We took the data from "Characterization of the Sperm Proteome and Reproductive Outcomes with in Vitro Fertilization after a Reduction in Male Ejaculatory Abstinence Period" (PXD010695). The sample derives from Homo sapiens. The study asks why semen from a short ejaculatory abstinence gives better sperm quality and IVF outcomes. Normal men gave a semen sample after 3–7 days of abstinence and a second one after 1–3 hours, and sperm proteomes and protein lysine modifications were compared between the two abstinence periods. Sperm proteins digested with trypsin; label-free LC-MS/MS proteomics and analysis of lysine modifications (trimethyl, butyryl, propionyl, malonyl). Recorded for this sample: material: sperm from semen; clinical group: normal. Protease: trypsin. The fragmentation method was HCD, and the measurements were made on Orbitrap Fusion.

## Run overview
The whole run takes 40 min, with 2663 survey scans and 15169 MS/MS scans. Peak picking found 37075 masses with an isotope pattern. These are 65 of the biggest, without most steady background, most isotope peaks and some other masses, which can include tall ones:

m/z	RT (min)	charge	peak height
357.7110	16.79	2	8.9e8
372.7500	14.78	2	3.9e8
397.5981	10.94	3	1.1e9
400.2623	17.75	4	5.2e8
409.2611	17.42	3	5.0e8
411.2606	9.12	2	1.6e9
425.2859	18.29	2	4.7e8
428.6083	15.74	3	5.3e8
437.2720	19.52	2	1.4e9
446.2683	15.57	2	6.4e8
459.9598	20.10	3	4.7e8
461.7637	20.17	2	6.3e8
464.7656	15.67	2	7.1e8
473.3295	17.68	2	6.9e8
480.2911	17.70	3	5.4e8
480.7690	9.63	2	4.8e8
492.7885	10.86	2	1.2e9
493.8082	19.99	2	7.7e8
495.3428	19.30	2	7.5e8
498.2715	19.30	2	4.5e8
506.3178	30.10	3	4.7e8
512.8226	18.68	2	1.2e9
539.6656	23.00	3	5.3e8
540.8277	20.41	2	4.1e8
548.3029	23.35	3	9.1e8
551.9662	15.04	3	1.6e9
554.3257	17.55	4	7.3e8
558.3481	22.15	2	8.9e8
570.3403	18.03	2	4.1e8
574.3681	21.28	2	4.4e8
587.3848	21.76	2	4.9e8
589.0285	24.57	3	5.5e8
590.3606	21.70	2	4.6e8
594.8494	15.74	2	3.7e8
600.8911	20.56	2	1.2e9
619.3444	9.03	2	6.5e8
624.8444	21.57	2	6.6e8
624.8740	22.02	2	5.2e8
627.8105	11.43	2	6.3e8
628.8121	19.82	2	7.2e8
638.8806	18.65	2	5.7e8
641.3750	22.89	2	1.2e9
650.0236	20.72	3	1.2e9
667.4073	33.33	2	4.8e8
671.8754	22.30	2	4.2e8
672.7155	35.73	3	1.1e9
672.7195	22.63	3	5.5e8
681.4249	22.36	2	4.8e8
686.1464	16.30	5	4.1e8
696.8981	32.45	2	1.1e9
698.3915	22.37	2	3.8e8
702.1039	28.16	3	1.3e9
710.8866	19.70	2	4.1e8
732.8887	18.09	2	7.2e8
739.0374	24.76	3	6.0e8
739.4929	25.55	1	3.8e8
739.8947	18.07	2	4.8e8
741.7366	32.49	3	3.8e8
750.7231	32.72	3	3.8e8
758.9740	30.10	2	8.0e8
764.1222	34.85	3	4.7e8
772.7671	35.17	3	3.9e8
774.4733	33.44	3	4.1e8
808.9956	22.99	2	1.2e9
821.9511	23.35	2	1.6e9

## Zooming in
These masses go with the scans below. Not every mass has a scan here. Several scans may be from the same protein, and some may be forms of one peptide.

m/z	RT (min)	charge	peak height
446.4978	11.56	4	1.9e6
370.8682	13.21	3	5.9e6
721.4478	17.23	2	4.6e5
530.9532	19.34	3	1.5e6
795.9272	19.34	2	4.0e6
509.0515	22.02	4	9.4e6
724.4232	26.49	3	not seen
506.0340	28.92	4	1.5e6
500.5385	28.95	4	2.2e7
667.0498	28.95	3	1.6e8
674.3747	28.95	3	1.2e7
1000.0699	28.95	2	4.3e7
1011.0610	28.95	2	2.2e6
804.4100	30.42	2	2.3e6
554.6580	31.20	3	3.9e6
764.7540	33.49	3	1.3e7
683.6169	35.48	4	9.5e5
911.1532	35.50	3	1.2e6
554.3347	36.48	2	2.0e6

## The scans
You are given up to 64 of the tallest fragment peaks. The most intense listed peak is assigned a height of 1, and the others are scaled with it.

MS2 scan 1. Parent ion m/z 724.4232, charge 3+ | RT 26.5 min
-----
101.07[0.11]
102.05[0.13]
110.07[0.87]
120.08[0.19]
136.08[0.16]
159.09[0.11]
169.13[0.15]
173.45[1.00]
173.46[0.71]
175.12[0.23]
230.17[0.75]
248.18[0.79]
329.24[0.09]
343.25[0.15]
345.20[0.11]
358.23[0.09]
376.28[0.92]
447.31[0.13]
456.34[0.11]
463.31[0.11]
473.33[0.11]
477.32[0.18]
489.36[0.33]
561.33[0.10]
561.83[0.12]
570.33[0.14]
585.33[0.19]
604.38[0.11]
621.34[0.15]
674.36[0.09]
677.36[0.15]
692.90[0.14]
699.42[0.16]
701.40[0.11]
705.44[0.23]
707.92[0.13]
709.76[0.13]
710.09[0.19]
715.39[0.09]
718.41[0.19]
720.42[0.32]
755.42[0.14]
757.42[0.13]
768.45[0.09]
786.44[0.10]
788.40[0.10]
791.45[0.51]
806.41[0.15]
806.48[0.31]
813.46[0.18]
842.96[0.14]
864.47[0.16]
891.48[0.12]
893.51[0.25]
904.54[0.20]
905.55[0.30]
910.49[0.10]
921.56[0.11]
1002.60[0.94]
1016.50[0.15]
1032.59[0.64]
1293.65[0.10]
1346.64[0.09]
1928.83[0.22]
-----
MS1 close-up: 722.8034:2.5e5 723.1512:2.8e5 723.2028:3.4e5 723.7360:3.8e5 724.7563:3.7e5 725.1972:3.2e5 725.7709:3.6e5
Fragment matches: 1002.60 (y7) | 376.28 (y1) | 110.07 (imm. H) | 230.17 (tag ion) | 1032.59 (b7) | 791.45 (b5) | 489.36 (y2) | 720.42 (b4) | 806.48 (y5) | 905.55 (y6) | 705.44 (y4) | 904.54 (b6) | 585.33 (b8^2) | 718.41 (precursor-H2O^3) | 136.08 (imm. Y) | 621.34 (b3) | 570.33 (y8^2) | 561.83 (y8-H2O^2 isotope) | 101.07 (imm. Q) | 345.20 (b1) | 604.38 (y3) | 561.33 (y8-H2O^2)
Plausible peptides: {"[+229.1629]-DYIVALQHPVTTDIK[+229.1629]": 0.99}

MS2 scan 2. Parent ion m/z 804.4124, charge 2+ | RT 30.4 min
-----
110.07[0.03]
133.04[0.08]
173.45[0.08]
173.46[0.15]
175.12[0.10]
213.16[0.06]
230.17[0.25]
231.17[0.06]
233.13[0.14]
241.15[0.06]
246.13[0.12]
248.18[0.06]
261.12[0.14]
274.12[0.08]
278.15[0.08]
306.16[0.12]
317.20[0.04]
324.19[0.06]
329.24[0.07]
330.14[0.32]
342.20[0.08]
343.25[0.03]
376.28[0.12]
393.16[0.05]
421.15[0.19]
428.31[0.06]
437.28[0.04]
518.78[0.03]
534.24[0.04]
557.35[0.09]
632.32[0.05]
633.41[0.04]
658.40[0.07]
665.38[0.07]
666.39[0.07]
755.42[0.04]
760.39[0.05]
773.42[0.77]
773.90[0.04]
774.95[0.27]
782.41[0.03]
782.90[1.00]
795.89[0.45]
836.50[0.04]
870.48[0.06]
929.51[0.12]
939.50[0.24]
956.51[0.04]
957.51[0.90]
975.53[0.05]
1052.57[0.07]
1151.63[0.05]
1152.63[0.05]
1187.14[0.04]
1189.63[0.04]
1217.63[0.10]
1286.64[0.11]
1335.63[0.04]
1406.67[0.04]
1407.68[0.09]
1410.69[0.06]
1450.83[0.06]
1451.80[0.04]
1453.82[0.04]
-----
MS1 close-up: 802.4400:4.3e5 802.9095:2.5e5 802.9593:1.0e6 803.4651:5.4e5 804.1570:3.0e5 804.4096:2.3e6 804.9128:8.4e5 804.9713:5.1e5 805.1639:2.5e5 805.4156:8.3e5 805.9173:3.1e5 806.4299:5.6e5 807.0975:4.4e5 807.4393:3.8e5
Fragment matches: 957.51 (b7) | 773.42 (b5) | 795.89 (precursor-NH3^2) | 230.17 (tag ion) | 939.50 (b7-H2O) | 421.15 (int PYC[+57.0215]) | 929.51 (a7) | 1217.63 (b9) | 557.35 (b3) | 133.04 (imm. C(cam)) | 329.24 (b1) | 658.40 (b4) | 213.16 (y2-H2O) | 870.48 (b6) | 428.31 (b2) | 231.17 (y2) | 1189.63 (a9) | 755.42 (b5-H2O) | 534.24 (int PYC[+57.0215]I)
Plausible peptides: {"[+229.1629]-VVETDPSPYC[+57.0215]IV": 0.99}

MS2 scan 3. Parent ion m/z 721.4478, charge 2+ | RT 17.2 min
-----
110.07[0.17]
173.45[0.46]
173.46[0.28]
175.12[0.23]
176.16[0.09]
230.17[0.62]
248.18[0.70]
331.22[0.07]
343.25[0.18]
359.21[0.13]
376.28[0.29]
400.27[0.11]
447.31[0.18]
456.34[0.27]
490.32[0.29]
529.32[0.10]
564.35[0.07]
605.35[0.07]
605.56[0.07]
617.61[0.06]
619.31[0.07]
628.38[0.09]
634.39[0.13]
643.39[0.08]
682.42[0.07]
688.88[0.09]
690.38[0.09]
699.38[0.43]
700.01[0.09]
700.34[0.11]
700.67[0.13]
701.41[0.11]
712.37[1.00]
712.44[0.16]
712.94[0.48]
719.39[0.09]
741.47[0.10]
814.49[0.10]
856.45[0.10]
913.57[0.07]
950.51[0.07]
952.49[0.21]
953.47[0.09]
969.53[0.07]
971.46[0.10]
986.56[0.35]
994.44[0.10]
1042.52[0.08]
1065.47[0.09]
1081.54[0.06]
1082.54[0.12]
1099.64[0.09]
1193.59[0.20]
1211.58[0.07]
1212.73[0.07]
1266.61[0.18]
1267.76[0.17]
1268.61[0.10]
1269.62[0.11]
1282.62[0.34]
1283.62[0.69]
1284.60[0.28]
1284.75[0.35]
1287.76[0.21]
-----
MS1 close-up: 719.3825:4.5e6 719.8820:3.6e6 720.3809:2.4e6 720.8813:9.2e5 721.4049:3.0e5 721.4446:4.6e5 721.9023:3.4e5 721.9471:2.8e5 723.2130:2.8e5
Fragment matches: 230.17 (tag ion) | 376.28 (y1) | 110.07 (imm. H) | 712.44 (precursor-H2O^2) | 359.21 (b1) | 701.41 (y4) | 529.32 (b3) | 741.47 (b5) | 814.49 (y5) | 628.38 (b4) | 564.35 (y3) | 913.57 (y6) | 331.22 (a1)
Plausible peptides: {"[+229.1629]-EGIVLHSTK[+229.1629]": 0.90}

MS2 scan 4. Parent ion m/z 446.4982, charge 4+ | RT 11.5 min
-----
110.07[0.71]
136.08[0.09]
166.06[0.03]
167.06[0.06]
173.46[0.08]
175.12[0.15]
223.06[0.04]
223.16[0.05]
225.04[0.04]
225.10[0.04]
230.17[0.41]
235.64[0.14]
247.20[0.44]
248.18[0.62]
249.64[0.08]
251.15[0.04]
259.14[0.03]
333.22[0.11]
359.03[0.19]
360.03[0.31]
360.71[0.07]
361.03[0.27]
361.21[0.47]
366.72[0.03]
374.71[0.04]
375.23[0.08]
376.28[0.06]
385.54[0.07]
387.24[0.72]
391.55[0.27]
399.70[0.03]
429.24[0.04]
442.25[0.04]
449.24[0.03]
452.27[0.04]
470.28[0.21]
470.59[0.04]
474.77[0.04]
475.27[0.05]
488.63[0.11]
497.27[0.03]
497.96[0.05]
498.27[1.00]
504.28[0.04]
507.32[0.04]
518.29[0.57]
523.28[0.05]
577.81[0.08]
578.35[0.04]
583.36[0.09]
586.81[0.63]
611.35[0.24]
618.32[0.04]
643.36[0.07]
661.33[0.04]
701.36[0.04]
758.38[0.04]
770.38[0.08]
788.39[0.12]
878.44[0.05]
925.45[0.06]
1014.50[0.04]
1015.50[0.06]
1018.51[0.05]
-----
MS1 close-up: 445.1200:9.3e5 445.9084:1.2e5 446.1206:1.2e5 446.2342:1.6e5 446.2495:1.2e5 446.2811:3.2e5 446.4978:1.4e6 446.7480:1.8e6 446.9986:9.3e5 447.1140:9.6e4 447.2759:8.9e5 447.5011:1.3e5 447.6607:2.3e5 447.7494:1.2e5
Fragment matches: no ion series assigned
Plausible peptides: no peptide assigned

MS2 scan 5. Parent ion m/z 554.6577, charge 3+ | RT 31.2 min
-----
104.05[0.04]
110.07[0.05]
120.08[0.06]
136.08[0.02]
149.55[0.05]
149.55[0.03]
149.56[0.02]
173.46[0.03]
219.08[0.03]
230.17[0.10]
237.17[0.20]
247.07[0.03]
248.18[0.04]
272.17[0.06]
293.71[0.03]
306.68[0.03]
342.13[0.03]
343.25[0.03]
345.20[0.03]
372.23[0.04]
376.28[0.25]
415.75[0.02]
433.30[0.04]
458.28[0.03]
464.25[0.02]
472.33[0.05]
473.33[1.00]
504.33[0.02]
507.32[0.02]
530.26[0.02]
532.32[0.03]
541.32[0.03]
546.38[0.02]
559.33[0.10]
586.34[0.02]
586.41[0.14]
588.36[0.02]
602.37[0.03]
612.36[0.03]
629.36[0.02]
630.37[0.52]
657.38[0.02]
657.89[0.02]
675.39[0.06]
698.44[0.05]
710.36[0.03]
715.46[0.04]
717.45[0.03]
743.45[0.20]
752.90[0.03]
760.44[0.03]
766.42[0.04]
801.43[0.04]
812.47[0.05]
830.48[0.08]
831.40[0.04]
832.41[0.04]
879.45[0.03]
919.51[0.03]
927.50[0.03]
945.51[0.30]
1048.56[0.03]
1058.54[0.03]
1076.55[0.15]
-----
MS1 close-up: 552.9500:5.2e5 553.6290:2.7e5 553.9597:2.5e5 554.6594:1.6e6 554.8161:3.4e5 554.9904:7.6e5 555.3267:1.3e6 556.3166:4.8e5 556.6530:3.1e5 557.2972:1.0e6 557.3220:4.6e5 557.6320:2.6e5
Fragment matches: 473.33 (y2) | 630.37 (b4) | 945.51 (b7) | 376.28 (y1) | 237.17 (y2^2) | 743.45 (b5) | 1076.55 (b8) | 586.41 (y3) | 230.17 (tag ion) | 559.33 (b3) | 830.48 (b6) | 812.47 (b6-H2O) | 104.05 (imm. M) | 715.46 (a5) | 919.51 (y6) | 1058.54 (b8-H2O) | 219.08 (int N[+0.9840]M-CO) | 541.32 (b3-H2O) | 602.37 (a4) | 458.28 (b2) | 1048.56 (a8) | 612.36 (b4-H2O) | 293.71 (y3^2) | 927.50 (b7-H2O) | 345.20 (b1) | 717.45 (y4) | 247.07 (int N[+0.9840]M)
Plausible peptides: {"[+229.1629]-DLTALSN[+0.9840]MLPK[+229.1629]": 0.99}

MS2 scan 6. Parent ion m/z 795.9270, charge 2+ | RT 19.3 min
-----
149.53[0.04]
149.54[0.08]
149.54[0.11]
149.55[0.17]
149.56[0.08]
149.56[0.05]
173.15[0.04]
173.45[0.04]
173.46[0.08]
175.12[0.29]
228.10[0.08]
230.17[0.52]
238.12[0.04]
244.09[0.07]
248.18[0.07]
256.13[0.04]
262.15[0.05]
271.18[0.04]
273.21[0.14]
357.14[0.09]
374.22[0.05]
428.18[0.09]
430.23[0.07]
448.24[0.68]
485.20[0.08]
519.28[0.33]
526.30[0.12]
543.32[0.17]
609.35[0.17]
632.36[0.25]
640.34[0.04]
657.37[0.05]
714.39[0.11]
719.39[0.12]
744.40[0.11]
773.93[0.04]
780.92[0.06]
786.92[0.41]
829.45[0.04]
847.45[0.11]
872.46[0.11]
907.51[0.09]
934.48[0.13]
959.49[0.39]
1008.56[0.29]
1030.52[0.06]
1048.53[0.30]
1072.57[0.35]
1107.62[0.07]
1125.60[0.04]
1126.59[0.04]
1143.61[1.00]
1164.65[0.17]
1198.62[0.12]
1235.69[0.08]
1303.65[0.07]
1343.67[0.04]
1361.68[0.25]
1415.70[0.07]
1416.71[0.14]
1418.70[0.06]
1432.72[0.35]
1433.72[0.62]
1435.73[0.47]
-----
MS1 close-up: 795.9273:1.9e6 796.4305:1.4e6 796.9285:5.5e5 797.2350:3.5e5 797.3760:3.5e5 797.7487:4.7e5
Fragment matches: 1143.61 (y11) | 448.24 (b1) | 230.17 (tag ion) | 786.92 (precursor-H2O^2) | 959.49 (y9) | 1072.57 (y10) | 519.28 (b2) | 1048.53 (b7) | 175.12 (y1) | 632.36 (b3) | 543.32 (y5) | 934.48 (b6) | 719.39 (b4) | 526.30 (y5-NH3) | 847.45 (b5) | 744.40 (y7) | 872.46 (y8) | 1303.65 (b10) | 1030.52 (b7-H2O) | 657.37 (y6) | 256.13 (int PSA) | 829.45 (b5-H2O) | 640.34 (y6-NH3) | 1126.59 (y11-NH3) | 271.18 (y2-NH3) | 238.12 (int PSA-H2O) | 1125.60 (y11-H2O)
Plausible peptides: {"[+229.1629]-W[+31.9898]ALSQSNPSALR": 0.90}

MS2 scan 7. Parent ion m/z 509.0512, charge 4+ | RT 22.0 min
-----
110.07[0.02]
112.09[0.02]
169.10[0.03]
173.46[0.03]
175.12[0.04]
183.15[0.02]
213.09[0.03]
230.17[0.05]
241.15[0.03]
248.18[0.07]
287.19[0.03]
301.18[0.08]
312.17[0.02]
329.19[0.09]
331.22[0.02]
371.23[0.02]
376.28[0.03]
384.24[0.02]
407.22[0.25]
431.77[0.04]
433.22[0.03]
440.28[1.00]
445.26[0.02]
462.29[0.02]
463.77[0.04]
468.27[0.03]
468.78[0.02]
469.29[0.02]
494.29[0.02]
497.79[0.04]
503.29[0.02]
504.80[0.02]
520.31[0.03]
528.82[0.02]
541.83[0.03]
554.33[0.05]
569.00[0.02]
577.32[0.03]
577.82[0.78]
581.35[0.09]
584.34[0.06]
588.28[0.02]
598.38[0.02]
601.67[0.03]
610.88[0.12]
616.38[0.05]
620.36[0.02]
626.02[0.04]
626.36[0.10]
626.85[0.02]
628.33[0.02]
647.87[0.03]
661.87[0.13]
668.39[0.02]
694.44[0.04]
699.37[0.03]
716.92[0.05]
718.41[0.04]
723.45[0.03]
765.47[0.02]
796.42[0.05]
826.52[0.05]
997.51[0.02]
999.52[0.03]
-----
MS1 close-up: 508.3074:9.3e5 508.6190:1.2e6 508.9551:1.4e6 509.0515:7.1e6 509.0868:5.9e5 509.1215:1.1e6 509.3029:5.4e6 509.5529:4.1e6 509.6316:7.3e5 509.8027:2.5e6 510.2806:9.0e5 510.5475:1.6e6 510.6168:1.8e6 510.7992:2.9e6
Fragment matches: 440.28 (y8^2) | 577.82 (b8^2) | 407.22 (b5^2) | 661.87 (b10^2) | 610.88 (y11^2) | 581.35 (y5-NH3) | 329.19 (y3) | 301.18 (b3^2) | 584.34 (b3-NH3) | 554.33 (y10^2) | 796.42 (b5-NH3) | 716.92 (y13^2) | 230.17 (tag ion) | 175.12 (y1) | 694.44 (y6-NH3) | 431.77 (y8-NH3^2) | 463.77 (b6^2) | 497.79 (y9^2) | 718.41 (b11^2) | 520.31 (b7^2) | 169.10 (int PA) | 468.27 (y4-NH3) | 213.09 (int PD) | 765.47 (y7-NH3) | 504.80 (precursor-NH3^4) | 445.26 (b2) | 331.22 (b1) | 668.39 (y12^2) | 620.36 (b15^3) | 112.09 (imm. R-NH3) | 569.00 (b13^3) | 598.38 (y5) | 312.17 (y3-NH3)
Plausible peptides: {"[+229.1629]-TNRPDIIDPAILRPGR": 0.98}

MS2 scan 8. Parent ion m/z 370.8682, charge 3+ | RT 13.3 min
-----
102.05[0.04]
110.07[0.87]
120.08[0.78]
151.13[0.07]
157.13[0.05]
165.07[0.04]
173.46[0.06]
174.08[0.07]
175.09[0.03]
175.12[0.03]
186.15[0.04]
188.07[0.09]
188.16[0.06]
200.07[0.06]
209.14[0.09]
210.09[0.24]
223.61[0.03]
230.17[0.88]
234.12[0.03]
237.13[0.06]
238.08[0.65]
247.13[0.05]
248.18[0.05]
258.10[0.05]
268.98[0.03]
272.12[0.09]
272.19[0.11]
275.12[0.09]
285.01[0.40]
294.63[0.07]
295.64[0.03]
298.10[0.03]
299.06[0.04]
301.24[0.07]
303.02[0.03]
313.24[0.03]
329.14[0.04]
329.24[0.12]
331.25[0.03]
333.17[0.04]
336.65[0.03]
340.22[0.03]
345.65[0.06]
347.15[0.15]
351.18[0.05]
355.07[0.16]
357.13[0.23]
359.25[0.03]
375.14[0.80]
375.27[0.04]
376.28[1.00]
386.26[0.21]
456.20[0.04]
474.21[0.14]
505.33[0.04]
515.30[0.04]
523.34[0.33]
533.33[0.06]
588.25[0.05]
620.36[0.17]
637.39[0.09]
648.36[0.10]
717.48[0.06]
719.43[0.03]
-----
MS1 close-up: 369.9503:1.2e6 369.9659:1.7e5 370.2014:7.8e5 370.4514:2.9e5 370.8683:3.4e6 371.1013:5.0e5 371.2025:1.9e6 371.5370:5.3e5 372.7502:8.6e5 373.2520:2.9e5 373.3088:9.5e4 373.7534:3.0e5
Fragment matches: no ion series assigned
Plausible peptides: none found

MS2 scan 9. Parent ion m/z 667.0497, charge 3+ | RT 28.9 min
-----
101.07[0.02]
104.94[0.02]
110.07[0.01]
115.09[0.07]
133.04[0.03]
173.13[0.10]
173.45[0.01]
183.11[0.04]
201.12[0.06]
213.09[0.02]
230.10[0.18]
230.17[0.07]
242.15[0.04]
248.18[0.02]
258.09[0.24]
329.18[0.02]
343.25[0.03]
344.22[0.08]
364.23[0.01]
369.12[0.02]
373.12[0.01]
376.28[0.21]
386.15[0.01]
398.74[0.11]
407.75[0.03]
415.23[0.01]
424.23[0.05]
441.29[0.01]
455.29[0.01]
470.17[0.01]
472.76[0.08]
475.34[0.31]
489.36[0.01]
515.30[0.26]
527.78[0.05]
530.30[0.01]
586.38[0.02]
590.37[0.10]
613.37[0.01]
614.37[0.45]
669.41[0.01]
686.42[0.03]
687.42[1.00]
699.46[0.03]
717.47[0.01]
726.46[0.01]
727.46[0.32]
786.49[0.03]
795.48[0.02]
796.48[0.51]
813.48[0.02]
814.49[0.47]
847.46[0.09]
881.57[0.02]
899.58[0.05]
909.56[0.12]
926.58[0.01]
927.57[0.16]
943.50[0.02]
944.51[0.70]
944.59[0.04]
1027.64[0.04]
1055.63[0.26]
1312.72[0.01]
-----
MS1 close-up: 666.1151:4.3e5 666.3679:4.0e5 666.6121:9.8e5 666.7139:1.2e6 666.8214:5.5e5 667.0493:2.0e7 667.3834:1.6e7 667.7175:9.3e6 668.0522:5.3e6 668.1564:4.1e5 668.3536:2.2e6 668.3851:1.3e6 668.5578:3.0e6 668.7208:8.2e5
Fragment matches: 687.42 (y4) | 944.51 (y6) | 796.48 (b6-H2O) | 814.49 (b6) | 614.37 (b4) | 727.46 (b5) | 475.34 (y2) | 1055.63 (b8) | 515.30 (b3) | 258.09 (int PC[+57.0215]) | 376.28 (y1) | 230.10 (int PC[+57.0215]-CO) | 927.57 (b7) | 909.56 (b7-H2O) | 173.13 (int IS-CO) | 590.37 (y3) | 847.46 (y5) | 472.76 (y6^2) | 344.22 (y4^2) | 230.17 (tag ion) | 201.12 (int IS) | 424.23 (y5^2) | 527.78 (y7-H2O^2) | 899.58 (a7) | 183.11 (int IS-H2O) | 1027.64 (a8) | 242.15 (int IQ) | 133.04 (imm. C(cam)) | 699.46 (a5) | 786.49 (a6) | 343.25 (b1) | 586.38 (a4) | 213.09 (int PD) | 101.07 (imm. Q) | 329.18 (int SIQ) | 470.17 (int PC[+57.0215]PD) | 373.12 (int C[+57.0215]PD) | 415.23 (y5-H2O^2) | 669.41 (y4-H2O) | 386.15 (int QPC[+57.0215]) | 1312.72 (b10)
Plausible peptides: {"[+229.1629]-LGDVISIQPC[+57.0215]PDVK[+229.1629]": 0.99}

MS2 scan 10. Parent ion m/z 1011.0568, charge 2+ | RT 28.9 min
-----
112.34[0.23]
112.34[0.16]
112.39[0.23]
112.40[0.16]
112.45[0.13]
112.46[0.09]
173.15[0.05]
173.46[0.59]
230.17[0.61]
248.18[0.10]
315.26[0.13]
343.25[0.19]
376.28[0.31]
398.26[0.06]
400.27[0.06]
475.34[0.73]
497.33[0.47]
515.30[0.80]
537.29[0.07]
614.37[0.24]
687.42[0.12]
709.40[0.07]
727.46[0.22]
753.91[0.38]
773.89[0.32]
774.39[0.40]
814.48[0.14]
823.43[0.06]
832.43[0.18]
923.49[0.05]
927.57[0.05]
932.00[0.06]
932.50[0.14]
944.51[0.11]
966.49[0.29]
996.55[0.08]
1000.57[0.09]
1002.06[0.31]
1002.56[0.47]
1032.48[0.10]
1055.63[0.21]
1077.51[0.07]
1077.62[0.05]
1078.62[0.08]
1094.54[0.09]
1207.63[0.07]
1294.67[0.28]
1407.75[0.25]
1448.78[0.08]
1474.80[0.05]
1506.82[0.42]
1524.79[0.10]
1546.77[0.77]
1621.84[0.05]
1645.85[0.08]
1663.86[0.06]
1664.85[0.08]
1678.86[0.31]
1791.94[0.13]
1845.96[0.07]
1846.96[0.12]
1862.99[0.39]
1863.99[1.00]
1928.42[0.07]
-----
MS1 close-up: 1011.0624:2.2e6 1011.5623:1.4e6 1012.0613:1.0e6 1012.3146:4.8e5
Compared with scan 9, this peptide measures about 21.97 Da heavier. The peaks in common include that scan's b3, b4, b5, b6, b7, b8, y1 and y2. Shifted by that mass: scan 9's y4 to 709.40, y6 to 966.49.
Fragment matches: 515.30 (b3) | 1546.77 (b12) | 475.34 (y2) | 230.17 (tag ion) | 1002.56 (precursor-NH3^2) | 1506.82 (y11) | 753.91 (y11^2) | 376.28 (y1) | 1002.06 (precursor-H2O^2) | 1678.86 (y13) | 966.49 (y6) | 1294.67 (y9) | 1407.75 (y10) | 614.37 (b4) | 727.46 (b5) | 1055.63 (b8) | 343.25 (b1) | 814.48 (b6) | 315.26 (a1) | 1094.54 (y7) | 1645.85 (b13) | 1207.63 (y8) | 1077.51 (y7-NH3) | 709.40 (y4) | 400.27 (b2) | 1621.84 (y12) | 927.57 (b7)
Plausible peptides: {"[+229.1629]-LGDVISIQPC[+57.0215]PDVK[+229.1629] + a sodium ion in place of a proton (+21.982 Da) (site open)": 0.90}

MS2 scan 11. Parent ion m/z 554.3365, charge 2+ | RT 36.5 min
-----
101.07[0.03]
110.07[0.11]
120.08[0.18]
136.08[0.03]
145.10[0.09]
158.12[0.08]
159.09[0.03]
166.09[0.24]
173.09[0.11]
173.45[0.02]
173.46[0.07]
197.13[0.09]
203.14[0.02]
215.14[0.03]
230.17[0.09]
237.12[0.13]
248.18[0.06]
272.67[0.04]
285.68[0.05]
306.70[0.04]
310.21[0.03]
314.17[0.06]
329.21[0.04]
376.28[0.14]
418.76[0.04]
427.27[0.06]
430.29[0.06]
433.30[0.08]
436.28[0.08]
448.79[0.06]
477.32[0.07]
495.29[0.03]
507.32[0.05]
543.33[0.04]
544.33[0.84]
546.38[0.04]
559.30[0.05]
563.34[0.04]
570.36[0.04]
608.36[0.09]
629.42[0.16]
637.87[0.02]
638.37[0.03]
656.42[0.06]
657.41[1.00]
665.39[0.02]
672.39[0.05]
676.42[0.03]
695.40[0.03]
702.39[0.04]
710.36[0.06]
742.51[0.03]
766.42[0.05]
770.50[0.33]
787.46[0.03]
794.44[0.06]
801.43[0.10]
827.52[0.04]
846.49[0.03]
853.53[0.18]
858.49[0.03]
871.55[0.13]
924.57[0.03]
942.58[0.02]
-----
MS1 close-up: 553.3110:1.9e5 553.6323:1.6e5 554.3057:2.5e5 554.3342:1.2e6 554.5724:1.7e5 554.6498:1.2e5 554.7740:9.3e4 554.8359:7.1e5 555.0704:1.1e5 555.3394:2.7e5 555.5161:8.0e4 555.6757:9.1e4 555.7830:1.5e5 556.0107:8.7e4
Fragment matches: 657.41 (b4) | 544.33 (b3) | 770.50 (b5) | 166.09 (y1) | 120.08 (imm. F) | 853.53 (b6-H2O) | 629.42 (a4) | 237.12 (y2) | 871.55 (b6) | 173.09 (int TA) | 197.13 (int LT-H2O) | 145.10 (int TA-CO) | 230.17 (tag ion) | 430.29 (b2) | 742.51 (a5) | 215.14 (int LT) | 924.57 (b7-H2O) | 942.58 (b7)
Plausible peptides: {"[+229.1629]-SLNILTAF": 0.99}

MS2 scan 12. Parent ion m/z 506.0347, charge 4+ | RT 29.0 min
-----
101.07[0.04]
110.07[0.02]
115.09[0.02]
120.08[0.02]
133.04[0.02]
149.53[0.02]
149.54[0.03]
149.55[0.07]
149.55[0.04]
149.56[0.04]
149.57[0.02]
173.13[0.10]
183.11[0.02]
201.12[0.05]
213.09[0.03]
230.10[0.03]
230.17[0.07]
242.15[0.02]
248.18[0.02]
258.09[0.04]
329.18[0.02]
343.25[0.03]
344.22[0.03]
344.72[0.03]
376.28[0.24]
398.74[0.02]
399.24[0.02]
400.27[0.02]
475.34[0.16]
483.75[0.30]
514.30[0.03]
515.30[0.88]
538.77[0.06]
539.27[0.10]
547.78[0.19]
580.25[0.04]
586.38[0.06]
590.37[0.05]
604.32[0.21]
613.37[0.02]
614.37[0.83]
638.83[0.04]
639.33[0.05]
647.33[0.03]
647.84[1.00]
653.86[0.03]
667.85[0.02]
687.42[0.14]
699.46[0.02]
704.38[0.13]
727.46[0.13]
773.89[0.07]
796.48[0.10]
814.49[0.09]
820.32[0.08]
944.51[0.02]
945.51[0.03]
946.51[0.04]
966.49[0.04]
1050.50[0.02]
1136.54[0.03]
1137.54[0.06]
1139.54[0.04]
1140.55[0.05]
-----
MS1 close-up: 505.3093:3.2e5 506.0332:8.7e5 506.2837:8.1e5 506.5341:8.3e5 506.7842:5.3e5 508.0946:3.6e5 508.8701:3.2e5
The same neutral mass and time as scan 10, whose b2, b3, b4, b5, b6, y2 and y6 are here too. So it is probably the same peptide, although on its own this scan gives no match.
Fragment matches: no ion series assigned
Plausible peptides: no peptide assigned

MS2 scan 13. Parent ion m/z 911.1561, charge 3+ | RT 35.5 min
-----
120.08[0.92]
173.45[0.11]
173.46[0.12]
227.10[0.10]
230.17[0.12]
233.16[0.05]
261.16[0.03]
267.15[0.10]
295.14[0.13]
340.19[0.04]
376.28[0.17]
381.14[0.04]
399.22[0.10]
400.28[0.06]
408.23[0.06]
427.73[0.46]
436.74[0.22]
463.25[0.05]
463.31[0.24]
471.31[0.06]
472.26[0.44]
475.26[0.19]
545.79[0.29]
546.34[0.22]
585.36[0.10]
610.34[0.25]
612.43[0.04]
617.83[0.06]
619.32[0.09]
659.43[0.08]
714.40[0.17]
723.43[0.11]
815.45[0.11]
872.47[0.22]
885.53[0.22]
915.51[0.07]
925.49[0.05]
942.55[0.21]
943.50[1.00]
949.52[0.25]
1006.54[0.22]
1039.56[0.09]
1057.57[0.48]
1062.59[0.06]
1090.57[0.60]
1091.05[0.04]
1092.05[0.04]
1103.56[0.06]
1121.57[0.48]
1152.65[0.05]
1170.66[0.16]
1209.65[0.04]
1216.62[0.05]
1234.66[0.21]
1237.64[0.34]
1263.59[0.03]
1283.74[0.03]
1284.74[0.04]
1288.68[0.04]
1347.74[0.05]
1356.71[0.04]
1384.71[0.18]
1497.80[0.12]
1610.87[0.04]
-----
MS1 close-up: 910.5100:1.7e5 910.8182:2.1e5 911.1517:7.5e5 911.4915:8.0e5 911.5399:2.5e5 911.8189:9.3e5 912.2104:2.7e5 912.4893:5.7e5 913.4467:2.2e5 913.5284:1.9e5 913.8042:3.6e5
Fragment matches: 943.50 (b8) | 120.08 (imm. F) | 1090.57 (b9) | 1121.57 (y8) | 1057.57 (y8-CH4SO) | 1237.64 (b10) | 610.34 (y3) | 949.52 (y6) | 463.31 (y2) | 1006.54 (y7) | 872.47 (b7) | 885.53 (y6-CH4SO) | 546.34 (y3-CH4SO) | 942.55 (y7-CH4SO) | 1234.66 (y9) | 475.26 (y6^2) | 1384.71 (b11) | 714.40 (b5) | 376.28 (y1) | 1170.66 (y9-CH4SO) | 295.14 (int FF) | 230.17 (tag ion) | 1497.80 (b12) | 815.45 (b6) | 723.43 (y4) | 585.36 (b4) | 399.22 (int LIN[+0.9840]G) | 227.10 (int PE) | 267.15 (int FF-CO) | 659.43 (y4-CH4SO) | 915.51 (a8) | 617.83 (y9^2) | 408.23 (int FFL) | 1103.56 (y8-H2O) | 471.31 (b3) | 400.28 (b2) | 1062.59 (a9) | 1347.74 (y10) | 925.49 (b8-H2O) | 233.16 (int FL-CO) | 1284.74 (y10-CH4SO isotope) | 1356.71 (a11) | 1209.65 (a10) | 340.19 (int PEI) | 1610.87 (b13) | 1283.74 (y10-CH4SO) | 261.16 (int FL)
Plausible peptides: {"[+229.1629]-AVANETGAFFFLIN[+0.9840]GPEIM[+15.9949]SK[+229.1629]": 0.99}

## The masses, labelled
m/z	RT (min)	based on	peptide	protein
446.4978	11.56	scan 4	unknown	-
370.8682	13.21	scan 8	unknown	-
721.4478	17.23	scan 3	[+229.1629]-EGIVLHSTK[+229.1629]	GNE
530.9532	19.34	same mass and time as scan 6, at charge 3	[+229.1629]-W[+31.9898]ALSQSNPSALR	VCP
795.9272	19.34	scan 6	[+229.1629]-W[+31.9898]ALSQSNPSALR	VCP
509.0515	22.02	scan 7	[+229.1629]-TNRPDIIDPAILRPGR	VCP (or a close relative)
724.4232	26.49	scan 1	[+229.1629]-DYIVALQHPVTTDIK[+229.1629]	GNE
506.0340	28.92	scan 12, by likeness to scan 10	[+229.1629]-LGDVISIQPC[+57.0215]PDVK[+229.1629], carrying a sodium ion in place of a proton (+21.982 Da) at an undetermined site	VCP
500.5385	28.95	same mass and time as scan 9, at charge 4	[+229.1629]-LGDVISIQPC[+57.0215]PDVK[+229.1629]	VCP
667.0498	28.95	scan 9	[+229.1629]-LGDVISIQPC[+57.0215]PDVK[+229.1629]	VCP
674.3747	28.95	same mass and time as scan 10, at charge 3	[+229.1629]-LGDVISIQPC[+57.0215]PDVK[+229.1629] + a sodium ion in place of a proton (+21.982 Da) (site open)	VCP
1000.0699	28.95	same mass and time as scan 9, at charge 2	[+229.1629]-LGDVISIQPC[+57.0215]PDVK[+229.1629]	VCP
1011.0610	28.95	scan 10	[+229.1629]-LGDVISIQPC[+57.0215]PDVK[+229.1629], carrying a sodium ion in place of a proton (+21.982 Da) at an undetermined site	VCP
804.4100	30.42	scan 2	[+229.1629]-VVETDPSPYC[+57.0215]IV	VCP
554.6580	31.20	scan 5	[+229.1629]-DLTALSN[+0.9840]MLPK[+229.1629]	ANPEP
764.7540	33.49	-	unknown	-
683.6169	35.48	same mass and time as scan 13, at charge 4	[+229.1629]-AVANETGAFFFLIN[+0.9840]GPEIM[+15.9949]SK[+229.1629]	VCP
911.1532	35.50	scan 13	[+229.1629]-AVANETGAFFFLIN[+0.9840]GPEIM[+15.9949]SK[+229.1629]	VCP
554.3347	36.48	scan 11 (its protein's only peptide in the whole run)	[+229.1629]-SLNILTAF	ERP29 (rests on one peptide)

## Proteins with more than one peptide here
- Scans 1 and 3: 2 peptides of Bifunctional UDP-N-acetylglucosamine 2-epimerase/N-acetylmannosamine kinase (GNE, Q9Y223). These scans cover residues 213-227 and 482-490 of its 722 residues.
- Scans 2, 6, 7, 9, 10 and 13: 5 peptides of Transitional endoplasmic reticulum ATPase (VCP, P55072). These scans cover residues 96-109, 165-176, 257-277, 454-465 and 623-638 of its 806 residues. 1 of the peptides could also come from a close relative.